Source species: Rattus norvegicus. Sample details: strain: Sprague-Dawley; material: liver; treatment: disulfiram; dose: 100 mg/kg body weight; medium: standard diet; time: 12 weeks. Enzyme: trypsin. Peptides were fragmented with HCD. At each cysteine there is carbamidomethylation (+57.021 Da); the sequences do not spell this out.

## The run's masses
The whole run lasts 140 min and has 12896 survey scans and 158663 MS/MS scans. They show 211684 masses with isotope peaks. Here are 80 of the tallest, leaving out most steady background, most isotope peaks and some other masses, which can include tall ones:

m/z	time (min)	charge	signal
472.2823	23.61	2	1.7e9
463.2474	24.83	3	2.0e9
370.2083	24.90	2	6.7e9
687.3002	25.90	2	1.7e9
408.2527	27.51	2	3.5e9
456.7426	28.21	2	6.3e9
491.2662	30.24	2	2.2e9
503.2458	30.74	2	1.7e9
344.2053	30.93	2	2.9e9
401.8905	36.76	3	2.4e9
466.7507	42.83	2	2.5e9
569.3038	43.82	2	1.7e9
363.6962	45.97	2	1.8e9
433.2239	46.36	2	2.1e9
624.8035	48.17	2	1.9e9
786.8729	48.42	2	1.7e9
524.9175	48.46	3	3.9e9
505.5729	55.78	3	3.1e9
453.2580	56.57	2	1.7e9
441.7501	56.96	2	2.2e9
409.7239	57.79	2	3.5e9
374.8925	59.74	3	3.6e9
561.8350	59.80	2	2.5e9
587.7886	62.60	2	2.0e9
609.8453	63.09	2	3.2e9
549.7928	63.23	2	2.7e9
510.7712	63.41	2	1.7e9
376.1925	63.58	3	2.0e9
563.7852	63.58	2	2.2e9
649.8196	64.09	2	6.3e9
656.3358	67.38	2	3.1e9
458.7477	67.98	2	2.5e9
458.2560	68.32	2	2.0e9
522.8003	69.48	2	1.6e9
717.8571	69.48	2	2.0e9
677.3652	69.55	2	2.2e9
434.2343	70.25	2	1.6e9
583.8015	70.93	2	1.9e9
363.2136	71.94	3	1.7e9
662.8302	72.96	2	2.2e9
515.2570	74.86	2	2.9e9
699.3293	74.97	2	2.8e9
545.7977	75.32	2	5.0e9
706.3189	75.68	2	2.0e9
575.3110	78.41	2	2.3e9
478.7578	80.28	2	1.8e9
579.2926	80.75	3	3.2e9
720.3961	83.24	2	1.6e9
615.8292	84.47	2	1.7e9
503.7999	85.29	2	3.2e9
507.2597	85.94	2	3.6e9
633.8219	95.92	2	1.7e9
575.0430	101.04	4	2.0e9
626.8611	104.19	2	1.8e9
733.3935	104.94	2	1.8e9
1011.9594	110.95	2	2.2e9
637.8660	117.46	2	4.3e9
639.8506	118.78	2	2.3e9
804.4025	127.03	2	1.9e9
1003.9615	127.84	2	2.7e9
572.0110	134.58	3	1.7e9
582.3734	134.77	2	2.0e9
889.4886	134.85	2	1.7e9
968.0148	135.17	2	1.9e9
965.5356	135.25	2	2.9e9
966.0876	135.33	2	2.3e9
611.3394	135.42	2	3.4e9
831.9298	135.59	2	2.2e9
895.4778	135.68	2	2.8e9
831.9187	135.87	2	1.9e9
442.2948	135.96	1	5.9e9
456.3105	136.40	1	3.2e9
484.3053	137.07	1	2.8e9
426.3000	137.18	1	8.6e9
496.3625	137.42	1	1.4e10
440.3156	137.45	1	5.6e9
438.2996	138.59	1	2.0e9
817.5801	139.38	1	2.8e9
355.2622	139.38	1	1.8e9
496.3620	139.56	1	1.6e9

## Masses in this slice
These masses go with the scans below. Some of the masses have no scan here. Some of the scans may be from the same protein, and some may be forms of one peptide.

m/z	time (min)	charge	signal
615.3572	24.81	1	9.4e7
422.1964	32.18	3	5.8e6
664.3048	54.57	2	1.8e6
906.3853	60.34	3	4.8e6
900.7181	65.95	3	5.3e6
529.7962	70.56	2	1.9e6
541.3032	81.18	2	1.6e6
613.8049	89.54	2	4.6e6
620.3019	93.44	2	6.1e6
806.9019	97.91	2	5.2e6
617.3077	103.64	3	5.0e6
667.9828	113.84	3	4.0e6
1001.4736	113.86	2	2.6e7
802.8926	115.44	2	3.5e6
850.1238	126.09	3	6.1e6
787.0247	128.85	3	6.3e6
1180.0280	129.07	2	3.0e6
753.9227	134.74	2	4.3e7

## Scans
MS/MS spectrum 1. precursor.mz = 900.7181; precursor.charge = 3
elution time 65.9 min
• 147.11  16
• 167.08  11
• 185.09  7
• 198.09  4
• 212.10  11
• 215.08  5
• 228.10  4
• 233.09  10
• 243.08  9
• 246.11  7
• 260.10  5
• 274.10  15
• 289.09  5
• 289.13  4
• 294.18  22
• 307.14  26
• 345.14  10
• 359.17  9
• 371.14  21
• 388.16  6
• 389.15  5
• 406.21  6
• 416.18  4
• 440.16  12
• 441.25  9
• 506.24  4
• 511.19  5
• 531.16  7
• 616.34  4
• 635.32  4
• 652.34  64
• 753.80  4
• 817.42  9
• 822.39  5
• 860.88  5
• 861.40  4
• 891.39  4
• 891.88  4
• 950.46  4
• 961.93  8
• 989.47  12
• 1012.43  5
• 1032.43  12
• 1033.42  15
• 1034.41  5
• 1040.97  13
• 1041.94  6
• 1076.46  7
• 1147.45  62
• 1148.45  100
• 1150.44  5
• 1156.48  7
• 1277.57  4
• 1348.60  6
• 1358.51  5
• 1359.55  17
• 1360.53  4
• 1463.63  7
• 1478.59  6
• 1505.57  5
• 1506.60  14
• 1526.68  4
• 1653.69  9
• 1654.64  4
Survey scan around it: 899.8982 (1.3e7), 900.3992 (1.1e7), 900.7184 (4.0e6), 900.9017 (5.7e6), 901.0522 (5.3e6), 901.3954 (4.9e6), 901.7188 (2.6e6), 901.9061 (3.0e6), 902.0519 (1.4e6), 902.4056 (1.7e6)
What each peak is: 147.11 = y1, 307.14 = y2, 406.21 = y3, 616.34 = y5, 817.42 = y8, 989.47 = y10, 1277.57 = y12, 1463.63 = y14, 961.93 = y19^2, 1040.97 = y21^2, 1076.46 = y22^2, 1156.48 = y23^2, 389.15 = b3, 289.13 = y2-H2O, 243.08 = b2-H2O, 371.14 = b3-H2O, 531.16 = b4-H2O, 233.09 = a2, 212.10 = int. GGP, 228.10 = int. GTS-H2O, 246.11 = int. GTS, 289.09 = int. CAG
First choice: EMQCAGTSDGSIDACKGDSGGPLVCK
Certainty: highly likely, 90%
Competing matches: nothing close

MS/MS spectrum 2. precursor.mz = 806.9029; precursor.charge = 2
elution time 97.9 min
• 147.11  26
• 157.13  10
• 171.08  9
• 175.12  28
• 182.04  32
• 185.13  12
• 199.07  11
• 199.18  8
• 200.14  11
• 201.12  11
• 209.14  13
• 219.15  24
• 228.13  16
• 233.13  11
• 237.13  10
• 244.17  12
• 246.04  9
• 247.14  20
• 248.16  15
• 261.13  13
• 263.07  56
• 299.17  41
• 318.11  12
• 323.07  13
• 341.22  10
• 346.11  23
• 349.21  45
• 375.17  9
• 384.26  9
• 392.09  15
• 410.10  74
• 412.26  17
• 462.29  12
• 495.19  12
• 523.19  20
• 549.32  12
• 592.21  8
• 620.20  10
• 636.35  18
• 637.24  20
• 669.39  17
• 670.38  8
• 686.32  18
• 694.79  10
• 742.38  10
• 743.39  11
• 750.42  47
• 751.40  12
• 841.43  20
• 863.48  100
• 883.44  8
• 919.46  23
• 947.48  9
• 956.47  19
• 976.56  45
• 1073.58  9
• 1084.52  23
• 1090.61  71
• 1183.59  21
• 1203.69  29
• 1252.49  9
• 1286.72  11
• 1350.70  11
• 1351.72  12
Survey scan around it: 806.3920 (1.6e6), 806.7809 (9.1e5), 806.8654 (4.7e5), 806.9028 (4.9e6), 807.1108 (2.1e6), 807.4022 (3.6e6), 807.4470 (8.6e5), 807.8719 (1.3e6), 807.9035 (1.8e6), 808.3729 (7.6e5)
What each peak is: 147.11 = y1, 248.16 = y2, 349.21 = y3, 462.29 = y4, 549.32 = y5, 636.35 = y6, 863.48 = y8, 976.56 = y9, 1090.61 = y10, 1203.69 = y11, 263.07 = b2, 410.10 = b3, 523.19 = b4, 637.24 = b5, 1073.58 = y10-NH3, 1286.72 = y12-CH4SO, 199.07 = b2-CH4SO, 346.11 = b3-CH4SO, 392.09 = b3-H2O, 620.20 = b5-NH3, 686.32 = b6-CH4SO, 495.19 = a4, 200.14 = int. LN-CO, 201.12 = int. SI, 228.13 = int. LN, 233.13 = int. M(+15.99)L-CO, 261.13 = int. M(+15.99)L, 341.22 = int. LNI, 375.17 = int. M(+15.99)LN
First choice: DM(+15.99)M(+15.99)LNIINSSITTK
Certainty: almost certain, 99%
Competing matches: nothing close
Another precursor seems to contribute: IANLLKPDKEIVQDGDHMIIR (3+, m/z 806.78): 175.12 = y1, 185.13 = b2, 299.17 = b3, 412.26 = b4, 669.39 = y5, 841.43 = y7, 1084.52 = y9, 1183.59 = y10

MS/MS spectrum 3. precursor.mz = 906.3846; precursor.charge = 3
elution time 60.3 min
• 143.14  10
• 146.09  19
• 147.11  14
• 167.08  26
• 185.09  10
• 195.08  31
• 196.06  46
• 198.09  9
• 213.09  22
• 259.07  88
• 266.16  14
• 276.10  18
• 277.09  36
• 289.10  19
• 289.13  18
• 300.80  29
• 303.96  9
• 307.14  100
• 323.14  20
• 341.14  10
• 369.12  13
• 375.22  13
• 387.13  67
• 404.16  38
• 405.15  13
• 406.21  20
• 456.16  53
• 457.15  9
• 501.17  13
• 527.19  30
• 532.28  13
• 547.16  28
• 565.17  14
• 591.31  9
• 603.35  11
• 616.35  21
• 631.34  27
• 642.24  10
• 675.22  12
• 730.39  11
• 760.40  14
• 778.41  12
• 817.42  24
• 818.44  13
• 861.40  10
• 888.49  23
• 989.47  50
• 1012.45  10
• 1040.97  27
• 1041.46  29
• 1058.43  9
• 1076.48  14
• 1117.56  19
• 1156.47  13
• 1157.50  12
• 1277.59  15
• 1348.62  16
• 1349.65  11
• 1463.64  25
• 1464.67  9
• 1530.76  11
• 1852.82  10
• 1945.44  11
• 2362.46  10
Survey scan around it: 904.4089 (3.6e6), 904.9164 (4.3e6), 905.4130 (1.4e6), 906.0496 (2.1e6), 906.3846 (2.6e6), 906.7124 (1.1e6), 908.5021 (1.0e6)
What each peak is: 147.11 = y1, 307.14 = y2, 406.21 = y3, 616.35 = y5, 730.39 = y7, 817.42 = y8, 989.47 = y10, 1117.56 = y11, 1277.59 = y12, 1348.62 = y13, 1463.64 = y14, 1012.45 = y20^2, 1040.97 = y21^2, 1076.48 = y22^2, 277.09 = b2, 405.15 = b3, 565.17 = b4, 289.13 = y2-H2O, 213.09 = b2-CH4SO, 259.07 = b2-H2O, 341.14 = b3-CH4SO, 387.13 = b3-H2O, 501.17 = b4-CH4SO, 547.16 = b4-H2O, 675.22 = b6-H2O, 276.10 = int. M(+15.99)Q, 289.10 = int. QC
First choice: EM(+15.99)QCAGTSDGSIDACKGDSGGPLVCK selected as M+1
Certainty: almost certain, 99%
Competing matches: nothing close

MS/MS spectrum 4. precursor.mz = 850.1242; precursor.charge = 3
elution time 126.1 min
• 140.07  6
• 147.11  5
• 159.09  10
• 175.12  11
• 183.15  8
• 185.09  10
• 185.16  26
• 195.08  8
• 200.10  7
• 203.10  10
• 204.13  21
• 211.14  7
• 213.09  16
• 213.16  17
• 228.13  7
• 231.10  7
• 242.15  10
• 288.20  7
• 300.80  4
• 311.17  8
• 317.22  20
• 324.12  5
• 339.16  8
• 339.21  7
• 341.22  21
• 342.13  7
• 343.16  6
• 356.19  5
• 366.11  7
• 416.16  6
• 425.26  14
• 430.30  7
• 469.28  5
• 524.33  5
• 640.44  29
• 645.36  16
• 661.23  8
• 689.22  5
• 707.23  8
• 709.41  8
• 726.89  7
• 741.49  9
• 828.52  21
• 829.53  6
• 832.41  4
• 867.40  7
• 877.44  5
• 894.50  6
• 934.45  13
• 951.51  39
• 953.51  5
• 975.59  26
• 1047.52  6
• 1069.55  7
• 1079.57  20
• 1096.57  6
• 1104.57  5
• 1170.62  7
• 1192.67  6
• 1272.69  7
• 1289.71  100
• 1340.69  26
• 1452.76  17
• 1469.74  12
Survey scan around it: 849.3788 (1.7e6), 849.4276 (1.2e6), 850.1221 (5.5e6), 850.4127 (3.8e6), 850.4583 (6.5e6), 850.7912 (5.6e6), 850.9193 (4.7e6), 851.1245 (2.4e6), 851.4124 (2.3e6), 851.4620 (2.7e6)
What each peak is: 175.12 = y1, 288.20 = y2, 425.26 = y3, 524.33 = y4, 709.41 = y6, 894.50 = y8, 951.51 = y9, 1079.57 = y10, 1289.71 = y12, 645.36 = y12^2, 1452.76 = y13, 726.89 = y13^2, 1104.57 = y20^2, 213.16 = b2, 341.22 = b3, 469.28 = b5, 1096.57 = b10, 1272.69 = y12-NH3, 185.16 = a2, 183.15 = int. PL-CO, 200.10 = int. QA, 211.14 = int. PL, 228.13 = int. QV, 242.15 = int. LQ, 343.16 = int. LDN, 356.19 = int. QAGV, 416.16 = int. DNW, 159.09 = imm(W)
First choice: VLQAGVLDNWYPLQGGQGQVHLR
Certainty: highly likely, 90%
Competing matches: nothing close

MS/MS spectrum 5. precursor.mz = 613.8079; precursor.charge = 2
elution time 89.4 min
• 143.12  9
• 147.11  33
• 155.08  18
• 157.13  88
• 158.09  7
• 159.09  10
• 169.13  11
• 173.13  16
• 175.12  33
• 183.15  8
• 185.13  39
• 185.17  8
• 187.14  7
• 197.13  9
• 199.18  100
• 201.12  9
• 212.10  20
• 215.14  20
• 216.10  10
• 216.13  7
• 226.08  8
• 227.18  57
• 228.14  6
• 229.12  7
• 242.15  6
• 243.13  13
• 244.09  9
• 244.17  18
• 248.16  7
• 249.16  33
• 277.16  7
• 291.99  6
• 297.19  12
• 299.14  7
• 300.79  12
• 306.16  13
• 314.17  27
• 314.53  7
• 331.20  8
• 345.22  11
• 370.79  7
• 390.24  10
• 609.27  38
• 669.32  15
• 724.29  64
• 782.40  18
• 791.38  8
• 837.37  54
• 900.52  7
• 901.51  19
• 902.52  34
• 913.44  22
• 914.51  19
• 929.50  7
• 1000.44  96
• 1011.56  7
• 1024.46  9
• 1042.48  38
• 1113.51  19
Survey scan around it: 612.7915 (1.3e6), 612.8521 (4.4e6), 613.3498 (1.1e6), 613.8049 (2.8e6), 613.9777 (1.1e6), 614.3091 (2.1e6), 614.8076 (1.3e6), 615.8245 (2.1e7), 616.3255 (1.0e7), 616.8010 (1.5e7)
What each peak is: 175.12 = y1, 306.16 = y2, 609.27 = y5, 724.29 = y6, 837.37 = y7, 1000.44 = y8, 1113.51 = y9, 227.18 = b2, 390.24 = b3, 158.09 = y1-NH3, 199.18 = a2, 201.12 = int. LD-CO, 229.12 = int. LD, 249.16 = int. LY-CO, 277.16 = int. LY
First choice: ILYLDSSEMR
Certainty: almost certain, 99%
Competing matches: nothing close

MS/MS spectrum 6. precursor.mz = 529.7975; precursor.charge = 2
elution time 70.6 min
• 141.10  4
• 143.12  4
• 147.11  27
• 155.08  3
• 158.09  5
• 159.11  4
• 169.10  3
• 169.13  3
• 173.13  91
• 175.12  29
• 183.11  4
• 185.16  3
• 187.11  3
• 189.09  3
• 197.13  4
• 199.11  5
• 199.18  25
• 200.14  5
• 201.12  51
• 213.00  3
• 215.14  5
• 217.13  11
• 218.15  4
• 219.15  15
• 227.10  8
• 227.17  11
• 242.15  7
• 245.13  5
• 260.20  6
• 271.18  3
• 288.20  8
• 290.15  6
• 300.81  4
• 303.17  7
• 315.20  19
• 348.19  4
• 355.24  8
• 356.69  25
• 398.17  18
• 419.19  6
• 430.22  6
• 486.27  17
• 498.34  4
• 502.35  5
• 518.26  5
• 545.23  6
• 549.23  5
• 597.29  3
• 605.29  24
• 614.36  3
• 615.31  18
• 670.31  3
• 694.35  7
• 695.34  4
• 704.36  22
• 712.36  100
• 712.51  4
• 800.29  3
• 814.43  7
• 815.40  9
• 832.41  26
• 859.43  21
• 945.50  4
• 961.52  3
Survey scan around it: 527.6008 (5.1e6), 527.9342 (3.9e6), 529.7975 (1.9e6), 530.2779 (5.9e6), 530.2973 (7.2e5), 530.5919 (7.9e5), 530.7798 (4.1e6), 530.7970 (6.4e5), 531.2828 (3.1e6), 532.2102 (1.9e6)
What each peak is: 175.12 = y1, 290.15 = y2, 419.19 = y3, 518.26 = y4, 605.29 = y5, 704.36 = y6, 832.41 = y7, 945.50 = y8, 227.17 = b2, 355.24 = b3, 158.09 = y1-NH3, 199.18 = a2
First choice: LLQVSVEDR
Certainty: almost certain, 99%
Competing matches: nothing close

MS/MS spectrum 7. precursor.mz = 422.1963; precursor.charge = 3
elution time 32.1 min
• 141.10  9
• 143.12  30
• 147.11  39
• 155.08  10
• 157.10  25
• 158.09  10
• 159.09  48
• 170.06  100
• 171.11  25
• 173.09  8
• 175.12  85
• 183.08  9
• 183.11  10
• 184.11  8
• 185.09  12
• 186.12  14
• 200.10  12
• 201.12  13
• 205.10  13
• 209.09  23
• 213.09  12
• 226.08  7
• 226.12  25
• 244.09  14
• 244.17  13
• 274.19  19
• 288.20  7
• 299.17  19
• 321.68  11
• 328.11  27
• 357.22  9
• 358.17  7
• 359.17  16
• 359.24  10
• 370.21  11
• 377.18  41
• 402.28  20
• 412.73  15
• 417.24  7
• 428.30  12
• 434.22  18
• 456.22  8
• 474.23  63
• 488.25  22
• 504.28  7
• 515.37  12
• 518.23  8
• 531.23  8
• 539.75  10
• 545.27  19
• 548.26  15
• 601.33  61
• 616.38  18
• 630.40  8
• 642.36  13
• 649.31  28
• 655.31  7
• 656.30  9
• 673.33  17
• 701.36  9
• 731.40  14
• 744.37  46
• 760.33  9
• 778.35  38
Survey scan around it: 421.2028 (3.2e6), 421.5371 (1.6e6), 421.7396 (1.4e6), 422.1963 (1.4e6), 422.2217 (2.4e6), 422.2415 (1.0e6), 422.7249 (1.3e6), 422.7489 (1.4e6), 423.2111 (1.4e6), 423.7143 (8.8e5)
What each peak is: 175.12 = y1, 274.19 = y2, 434.22 = y3, 548.26 = y4, 649.31 = y5, 778.35 = y6, 539.75 = y9^2, 158.09 = y1-NH3, 531.23 = y4-NH3, 760.33 = y6-H2O, 159.09 = imm(W)
First choice: WDGKETNCVR
Certainty: almost certain, 99%
Competing matches: nothing close

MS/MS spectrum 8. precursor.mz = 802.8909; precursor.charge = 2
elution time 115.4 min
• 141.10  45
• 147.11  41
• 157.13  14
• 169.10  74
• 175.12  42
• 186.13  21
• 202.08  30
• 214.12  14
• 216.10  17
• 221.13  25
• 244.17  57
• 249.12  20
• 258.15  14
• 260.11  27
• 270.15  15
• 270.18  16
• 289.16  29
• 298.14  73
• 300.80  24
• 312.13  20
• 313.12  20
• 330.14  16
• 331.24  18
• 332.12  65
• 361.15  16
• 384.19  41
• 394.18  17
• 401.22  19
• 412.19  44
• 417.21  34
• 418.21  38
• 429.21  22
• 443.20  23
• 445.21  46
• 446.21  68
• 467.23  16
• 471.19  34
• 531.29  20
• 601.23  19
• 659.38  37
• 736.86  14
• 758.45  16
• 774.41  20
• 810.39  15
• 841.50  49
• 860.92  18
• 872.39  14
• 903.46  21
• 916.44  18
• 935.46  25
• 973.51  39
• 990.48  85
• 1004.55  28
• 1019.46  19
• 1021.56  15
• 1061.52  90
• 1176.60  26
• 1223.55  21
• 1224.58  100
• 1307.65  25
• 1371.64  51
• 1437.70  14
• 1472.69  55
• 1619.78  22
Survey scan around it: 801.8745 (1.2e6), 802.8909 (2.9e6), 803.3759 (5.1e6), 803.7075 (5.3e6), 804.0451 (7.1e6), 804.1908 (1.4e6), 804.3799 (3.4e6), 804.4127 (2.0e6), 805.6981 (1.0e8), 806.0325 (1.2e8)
What each peak is: 147.11 = y1, 331.24 = y3, 841.50 = y7, 1004.55 = y8, 1176.60 = y10, 1307.65 = y11, 169.10 = b2, 298.14 = b3, 601.23 = b6, 141.10 = a2, 270.15 = a3
First choice: PAEMGDYPWQVAIK
Certainty: almost certain, 99%
Competing matches: nothing close

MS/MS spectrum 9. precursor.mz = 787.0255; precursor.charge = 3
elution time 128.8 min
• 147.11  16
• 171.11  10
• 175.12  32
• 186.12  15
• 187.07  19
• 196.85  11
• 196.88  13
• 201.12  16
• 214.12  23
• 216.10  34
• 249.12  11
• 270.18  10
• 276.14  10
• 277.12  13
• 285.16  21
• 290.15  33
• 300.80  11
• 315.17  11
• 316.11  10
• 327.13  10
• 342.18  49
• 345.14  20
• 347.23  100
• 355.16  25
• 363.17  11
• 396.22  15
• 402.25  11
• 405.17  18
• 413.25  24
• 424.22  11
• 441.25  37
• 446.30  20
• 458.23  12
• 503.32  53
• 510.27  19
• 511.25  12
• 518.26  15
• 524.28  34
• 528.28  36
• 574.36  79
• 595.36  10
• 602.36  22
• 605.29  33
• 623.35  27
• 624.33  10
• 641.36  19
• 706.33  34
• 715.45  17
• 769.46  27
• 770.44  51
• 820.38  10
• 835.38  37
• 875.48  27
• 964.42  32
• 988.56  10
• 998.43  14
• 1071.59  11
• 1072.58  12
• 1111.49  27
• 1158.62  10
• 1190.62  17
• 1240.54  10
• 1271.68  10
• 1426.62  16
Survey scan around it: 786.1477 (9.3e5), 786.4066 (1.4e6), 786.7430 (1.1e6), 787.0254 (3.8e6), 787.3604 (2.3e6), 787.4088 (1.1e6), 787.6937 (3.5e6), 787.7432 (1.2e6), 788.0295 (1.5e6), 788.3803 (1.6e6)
What each peak is: 175.12 = y1, 290.15 = y2, 405.17 = y3, 518.26 = y4, 605.29 = y5, 706.33 = y6, 835.38 = y7, 964.42 = y8, 1111.49 = y9, 1240.54 = y10, 1426.62 = y12, 216.10 = b2, 345.14 = b3, 458.23 = b4, 820.38 = b7, 327.13 = b3-H2O, 316.11 = int. GEE, 363.17 = int. SFQ
First choice: NTEISFQLGEEFEETSIDDR
Certainty: almost certain, 99%
Competing matches: nothing close

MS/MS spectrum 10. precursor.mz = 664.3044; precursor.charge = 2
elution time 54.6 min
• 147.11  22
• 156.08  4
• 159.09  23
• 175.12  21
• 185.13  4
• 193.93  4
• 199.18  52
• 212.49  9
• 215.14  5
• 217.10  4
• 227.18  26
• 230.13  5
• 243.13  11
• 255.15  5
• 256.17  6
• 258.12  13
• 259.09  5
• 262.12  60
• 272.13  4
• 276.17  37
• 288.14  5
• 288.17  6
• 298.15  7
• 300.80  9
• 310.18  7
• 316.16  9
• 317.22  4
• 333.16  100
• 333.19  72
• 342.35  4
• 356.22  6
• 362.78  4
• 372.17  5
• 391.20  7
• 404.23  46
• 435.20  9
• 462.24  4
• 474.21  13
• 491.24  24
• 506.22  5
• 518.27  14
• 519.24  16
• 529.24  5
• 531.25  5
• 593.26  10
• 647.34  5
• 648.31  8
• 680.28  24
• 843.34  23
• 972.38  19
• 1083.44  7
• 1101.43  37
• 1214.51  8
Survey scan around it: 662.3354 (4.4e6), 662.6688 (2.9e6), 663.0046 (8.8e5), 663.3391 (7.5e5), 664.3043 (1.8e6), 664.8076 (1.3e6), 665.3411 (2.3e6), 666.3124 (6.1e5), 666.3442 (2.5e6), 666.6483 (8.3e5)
What each peak is: 175.12 = y1, 276.17 = y2, 391.20 = y3, 506.22 = y4, 593.26 = y5, 680.28 = y6, 843.34 = y7, 972.38 = y8, 1101.43 = y9, 1214.51 = y10, 227.18 = b2, 356.22 = b3, 648.31 = b5, 1083.44 = y9-H2O, 199.18 = a2
First choice: LLEEYSSDDTR
Certainty: almost certain, 99%
Competing matches: nothing close

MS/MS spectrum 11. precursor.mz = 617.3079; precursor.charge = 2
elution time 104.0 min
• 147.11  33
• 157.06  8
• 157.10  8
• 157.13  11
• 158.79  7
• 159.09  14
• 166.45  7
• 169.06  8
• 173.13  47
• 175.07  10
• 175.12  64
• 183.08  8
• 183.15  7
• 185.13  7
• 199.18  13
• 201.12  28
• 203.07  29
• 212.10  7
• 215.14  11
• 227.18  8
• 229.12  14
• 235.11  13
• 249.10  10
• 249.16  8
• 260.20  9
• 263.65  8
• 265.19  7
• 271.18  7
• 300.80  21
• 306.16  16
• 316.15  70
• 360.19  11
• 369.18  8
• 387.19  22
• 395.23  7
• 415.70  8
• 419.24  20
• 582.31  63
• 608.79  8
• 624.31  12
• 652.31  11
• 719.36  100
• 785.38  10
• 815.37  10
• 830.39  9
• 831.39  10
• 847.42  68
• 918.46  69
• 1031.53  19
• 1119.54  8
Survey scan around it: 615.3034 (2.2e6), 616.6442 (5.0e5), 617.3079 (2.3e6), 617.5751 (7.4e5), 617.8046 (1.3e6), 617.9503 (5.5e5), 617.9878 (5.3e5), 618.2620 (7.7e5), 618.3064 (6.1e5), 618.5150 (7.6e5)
What each peak is: 175.12 = y1, 306.16 = y2, 419.24 = y3, 582.31 = y4, 719.36 = y5, 360.19 = y5^2, 847.42 = y6, 918.46 = y7, 1031.53 = y8, 203.07 = b2, 316.15 = b3, 387.19 = b4, 815.37 = b7, 830.39 = y6-NH3, 415.70 = y6-NH3^2, 369.18 = b4-H2O, 175.07 = a2, 608.79 = prec-NH3^2, 157.13 = int. LA-CO, 185.13 = int. LA, 201.12 = int. DL-CO, 229.12 = int. DL, 831.39 = y6-NH3+i
First choice: SDLAQHYLMR
Certainty: almost certain, 99%
Competing matches: nothing close

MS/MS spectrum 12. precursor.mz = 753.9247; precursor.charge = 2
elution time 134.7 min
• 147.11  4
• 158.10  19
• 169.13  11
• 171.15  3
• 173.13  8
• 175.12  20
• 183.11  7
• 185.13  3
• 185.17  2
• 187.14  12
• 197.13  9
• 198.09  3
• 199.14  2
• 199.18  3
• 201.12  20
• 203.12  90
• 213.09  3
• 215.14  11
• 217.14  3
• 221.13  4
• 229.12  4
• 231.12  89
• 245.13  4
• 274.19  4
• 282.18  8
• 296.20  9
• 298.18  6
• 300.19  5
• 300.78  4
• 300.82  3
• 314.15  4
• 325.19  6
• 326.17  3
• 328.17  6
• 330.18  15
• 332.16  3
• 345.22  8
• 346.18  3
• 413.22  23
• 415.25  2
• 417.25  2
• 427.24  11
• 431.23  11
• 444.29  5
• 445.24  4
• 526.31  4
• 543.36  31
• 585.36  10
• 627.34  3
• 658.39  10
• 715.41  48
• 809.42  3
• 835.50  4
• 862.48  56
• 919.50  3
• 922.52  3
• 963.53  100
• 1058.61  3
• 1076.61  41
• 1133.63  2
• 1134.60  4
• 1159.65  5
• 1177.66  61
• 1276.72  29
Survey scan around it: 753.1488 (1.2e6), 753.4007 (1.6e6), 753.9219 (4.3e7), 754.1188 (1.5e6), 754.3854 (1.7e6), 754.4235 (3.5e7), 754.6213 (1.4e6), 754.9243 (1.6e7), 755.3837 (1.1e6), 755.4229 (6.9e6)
What each peak is: 175.12 = y1, 274.19 = y2, 345.22 = y3, 444.29 = y4, 543.36 = y5, 658.39 = y6, 715.41 = y7, 862.48 = y8, 963.53 = y9, 1076.61 = y10, 1177.66 = y11, 1276.72 = y12, 231.12 = b2, 330.18 = b3, 431.23 = b4, 1159.65 = y11-H2O, 413.22 = b4-H2O, 526.31 = b5-H2O, 203.12 = a2, 171.15 = int. VV-CO, 173.13 = int. VT-CO, 183.11 = int. VT-H2O, 187.14 = int. TL-CO, 197.13 = int. TL-H2O, 199.14 = int. VV, 201.12 = int. VT, 215.14 = int. TL, 282.18 = int. VVT-H2O, 300.19 = int. VVT, 415.25 = int. VTLT
First choice: MVVTLTFGDVVAVR
Certainty: almost certain, 99%
Competing matches: nothing close

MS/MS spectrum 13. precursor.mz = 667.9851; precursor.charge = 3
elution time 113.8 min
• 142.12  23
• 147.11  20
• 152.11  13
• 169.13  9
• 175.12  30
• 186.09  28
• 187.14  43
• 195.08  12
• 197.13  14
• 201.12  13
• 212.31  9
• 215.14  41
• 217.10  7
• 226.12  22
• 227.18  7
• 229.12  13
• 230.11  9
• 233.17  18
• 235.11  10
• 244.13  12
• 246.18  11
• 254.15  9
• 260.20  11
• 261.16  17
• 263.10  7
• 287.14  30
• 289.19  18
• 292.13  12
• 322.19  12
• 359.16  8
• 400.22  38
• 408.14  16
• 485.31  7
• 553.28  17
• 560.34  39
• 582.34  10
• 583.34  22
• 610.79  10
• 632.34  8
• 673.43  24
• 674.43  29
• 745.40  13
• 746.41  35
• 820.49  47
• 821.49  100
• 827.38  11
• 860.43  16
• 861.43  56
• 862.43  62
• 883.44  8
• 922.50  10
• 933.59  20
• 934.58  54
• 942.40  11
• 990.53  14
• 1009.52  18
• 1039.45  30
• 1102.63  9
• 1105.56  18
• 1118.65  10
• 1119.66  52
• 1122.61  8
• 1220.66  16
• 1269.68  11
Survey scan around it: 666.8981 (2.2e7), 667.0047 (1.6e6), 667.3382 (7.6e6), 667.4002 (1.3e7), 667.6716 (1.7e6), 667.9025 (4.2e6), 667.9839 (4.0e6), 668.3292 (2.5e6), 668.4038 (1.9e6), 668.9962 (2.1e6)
What each peak is: 175.12 = y1, 827.38 = y6, 942.40 = y7, 1039.45 = y8, 292.13 = b2, 632.34 = b5
First choice: YQLNLPAYPDTECVYR
Certainty: highly likely, 90%
Competing matches: nothing close
Another precursor seems to contribute: LTGQIFLGGSIVK (2+, m/z 666.90): 147.11 = y1, 215.14 = b2, 246.18 = y2, 400.22 = b4, 673.43 = y7, 820.49 = y8, 933.59 = y9

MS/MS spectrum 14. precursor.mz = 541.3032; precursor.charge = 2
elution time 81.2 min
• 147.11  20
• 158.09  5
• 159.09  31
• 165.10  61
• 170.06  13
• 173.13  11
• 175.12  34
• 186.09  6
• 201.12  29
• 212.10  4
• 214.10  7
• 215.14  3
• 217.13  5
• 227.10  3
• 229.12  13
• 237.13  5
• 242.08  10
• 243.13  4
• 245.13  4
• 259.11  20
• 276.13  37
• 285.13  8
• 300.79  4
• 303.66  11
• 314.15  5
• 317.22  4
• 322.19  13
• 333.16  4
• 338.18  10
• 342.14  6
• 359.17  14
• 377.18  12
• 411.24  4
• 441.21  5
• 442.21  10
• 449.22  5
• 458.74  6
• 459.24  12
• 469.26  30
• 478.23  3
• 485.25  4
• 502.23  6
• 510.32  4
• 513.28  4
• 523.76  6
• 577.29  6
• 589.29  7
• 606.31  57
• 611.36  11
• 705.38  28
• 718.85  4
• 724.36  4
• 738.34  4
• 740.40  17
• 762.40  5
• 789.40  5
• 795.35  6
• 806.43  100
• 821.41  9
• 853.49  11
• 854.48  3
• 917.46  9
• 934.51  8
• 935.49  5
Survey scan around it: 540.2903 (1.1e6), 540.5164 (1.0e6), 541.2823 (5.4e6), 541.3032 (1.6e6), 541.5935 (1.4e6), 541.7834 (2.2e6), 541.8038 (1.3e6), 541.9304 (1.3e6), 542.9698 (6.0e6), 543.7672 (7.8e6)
What each peak is: 175.12 = y1, 411.24 = y3, 510.32 = y4, 611.36 = y5, 740.40 = y6, 853.49 = y7, 229.12 = b2, 158.09 = y1-NH3, 201.12 = a2
First choice: DLLETVHVR
Certainty: highly likely, 90%
Competing matches: nothing close
Another precursor seems to contribute: FQTVHFFR (2+, m/z 541.28): 276.13 = b2, 322.19 = y2, 377.18 = b3, 469.26 = y3, 606.31 = y4, 705.38 = y5, 806.43 = y6

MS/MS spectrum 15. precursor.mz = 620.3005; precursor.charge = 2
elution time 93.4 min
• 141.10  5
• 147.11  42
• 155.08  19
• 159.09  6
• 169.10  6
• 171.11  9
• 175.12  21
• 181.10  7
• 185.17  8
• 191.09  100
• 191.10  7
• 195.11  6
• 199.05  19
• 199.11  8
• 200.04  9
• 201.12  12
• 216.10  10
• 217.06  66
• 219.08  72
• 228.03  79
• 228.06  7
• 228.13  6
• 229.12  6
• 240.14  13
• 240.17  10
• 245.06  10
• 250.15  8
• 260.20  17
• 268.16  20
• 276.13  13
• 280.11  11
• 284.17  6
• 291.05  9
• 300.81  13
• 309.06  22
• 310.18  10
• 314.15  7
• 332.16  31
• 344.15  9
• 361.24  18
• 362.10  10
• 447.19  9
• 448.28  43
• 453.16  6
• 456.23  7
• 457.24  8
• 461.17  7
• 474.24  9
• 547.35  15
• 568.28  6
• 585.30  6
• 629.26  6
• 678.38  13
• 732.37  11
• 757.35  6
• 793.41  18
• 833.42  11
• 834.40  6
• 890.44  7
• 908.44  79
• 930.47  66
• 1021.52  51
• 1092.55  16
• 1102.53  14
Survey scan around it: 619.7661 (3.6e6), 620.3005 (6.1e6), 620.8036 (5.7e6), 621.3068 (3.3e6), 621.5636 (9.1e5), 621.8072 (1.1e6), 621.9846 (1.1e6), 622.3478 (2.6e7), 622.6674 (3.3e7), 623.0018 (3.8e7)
What each peak is: 147.11 = y1, 260.20 = y2, 361.24 = y3, 448.28 = y4, 547.35 = y5, 678.38 = y6, 793.41 = y7, 908.44 = y8, 1021.52 = y9, 1092.55 = y10, 219.08 = b2, 332.16 = b3, 447.19 = b4, 890.44 = y8-H2O, 155.08 = b2-CH4SO, 268.16 = b3-CH4SO, 314.15 = b3-H2O, 191.09 = a2, 201.12 = int. LD-CO, 229.12 = int. LD, 344.15 = int. LDD, 362.10 = int. DDM, 461.17 = int. DDMV
First choice: M(+15.99)ALDDMVSTLK
Certainty: almost certain, 99%
Competing matches: nothing close

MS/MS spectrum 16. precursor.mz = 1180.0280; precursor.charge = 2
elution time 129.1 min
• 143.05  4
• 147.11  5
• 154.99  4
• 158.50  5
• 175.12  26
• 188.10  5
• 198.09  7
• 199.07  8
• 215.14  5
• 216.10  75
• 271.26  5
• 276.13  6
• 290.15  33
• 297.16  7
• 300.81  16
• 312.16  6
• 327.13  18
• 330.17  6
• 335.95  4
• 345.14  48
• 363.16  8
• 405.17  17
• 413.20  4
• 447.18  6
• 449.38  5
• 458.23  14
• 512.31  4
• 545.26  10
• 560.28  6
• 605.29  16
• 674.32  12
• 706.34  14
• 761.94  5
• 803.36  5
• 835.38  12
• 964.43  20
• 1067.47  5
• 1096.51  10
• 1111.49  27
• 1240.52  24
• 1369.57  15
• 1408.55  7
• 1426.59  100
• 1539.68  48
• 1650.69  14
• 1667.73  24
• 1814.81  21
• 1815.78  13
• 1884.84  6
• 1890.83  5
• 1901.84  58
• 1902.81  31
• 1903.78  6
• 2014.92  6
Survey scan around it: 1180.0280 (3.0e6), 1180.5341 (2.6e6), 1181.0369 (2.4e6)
The same neutral mass as scan 9, in a different charge state and at about the same time. Recurring here: scan 9's y3, y5, y6, y7, y8, y9, y10 and y12.
What each peak is: 175.12 = y1, 290.15 = y2, 405.17 = y3, 605.29 = y5, 706.34 = y6, 835.38 = y7, 964.43 = y8, 1111.49 = y9, 1240.52 = y10, 1369.57 = y11, 1426.59 = y12, 1539.68 = y13, 1667.73 = y14, 1814.81 = y15, 1901.84 = y16, 2014.92 = y17, 216.10 = b2, 345.14 = b3, 458.23 = b4, 545.26 = b5, 198.09 = b2-H2O, 199.07 = b2-NH3, 327.13 = b3-H2O, 674.32 = b6-H2O, 803.36 = b7-NH3, 188.10 = a2, 276.13 = int. FQ, 363.16 = int. SFQ
First choice: NTEISFQLGEEFEETSIDDR
Certainty: almost certain, 99%
Competing matches: nothing close

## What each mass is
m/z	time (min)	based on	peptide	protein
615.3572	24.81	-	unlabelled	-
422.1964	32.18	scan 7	WDGKETNCVR	Fabp7
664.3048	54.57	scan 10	LLEEYSSDDTR	Utrn
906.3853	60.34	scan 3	EM(+15.99)QCAGTSDGSIDACKGDSGGPLVCK selected as M+1	Cfi
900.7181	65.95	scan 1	EMQCAGTSDGSIDACKGDSGGPLVCK	Cfi
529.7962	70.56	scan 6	LLQVSVEDR	Utrn
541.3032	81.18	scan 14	DLLETVHVR	Utrn
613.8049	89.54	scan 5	ILYLDSSEMR	Esyt1
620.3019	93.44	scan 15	M(+15.99)ALDDMVSTLK	Cct3
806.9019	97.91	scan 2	DM(+15.99)M(+15.99)LNIINSSITTK	Cct3
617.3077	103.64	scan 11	SDLAQHYLMR	Cct3
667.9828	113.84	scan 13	YQLNLPAYPDTECVYR	Naxe
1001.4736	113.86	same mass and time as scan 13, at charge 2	YQLNLPAYPDTECVYR	Naxe
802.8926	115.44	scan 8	PAEMGDYPWQVAIK	Cfi
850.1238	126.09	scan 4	VLQAGVLDNWYPLQGGQGQVHLR	Esyt1
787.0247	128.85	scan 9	NTEISFQLGEEFEETSIDDR	Fabp7
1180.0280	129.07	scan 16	NTEISFQLGEEFEETSIDDR	Fabp7
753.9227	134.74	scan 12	MVVTLTFGDVVAVR	Fabp7

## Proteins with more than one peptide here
- Scans 1, 3 and 8: 2 peptides of Complement factor I (Cfi, Q9WUW3). These scans cover residues 367-380 and 528-553 of its 604 residues.
- Scans 2, 11 and 15: 3 peptides of T-complex protein 1 subunit gamma (Cct3, Q6P502). These scans cover residues 128-138, 150-163 and 297-306 of its 545 residues.
- Scans 4 and 5: 2 peptides of Extended synaptotagmin-1 (Esyt1, Q9Z1X1). These scans cover residues 415-437 and 587-596 of its 1088 residues.
- Scans 6, 10 and 14: 3 peptides of Utrophin (Utrn, G3V7L1). These scans cover residues 651-659, 2388-2398 and 2770-2778 of its 3419 residues.
- Scans 7, 9, 12 and 16: 3 peptides of Fatty acid-binding protein, brain (Fabp7, P55051). These scans cover residues 60-79, 98-107 and 114-127 of its 132 residues.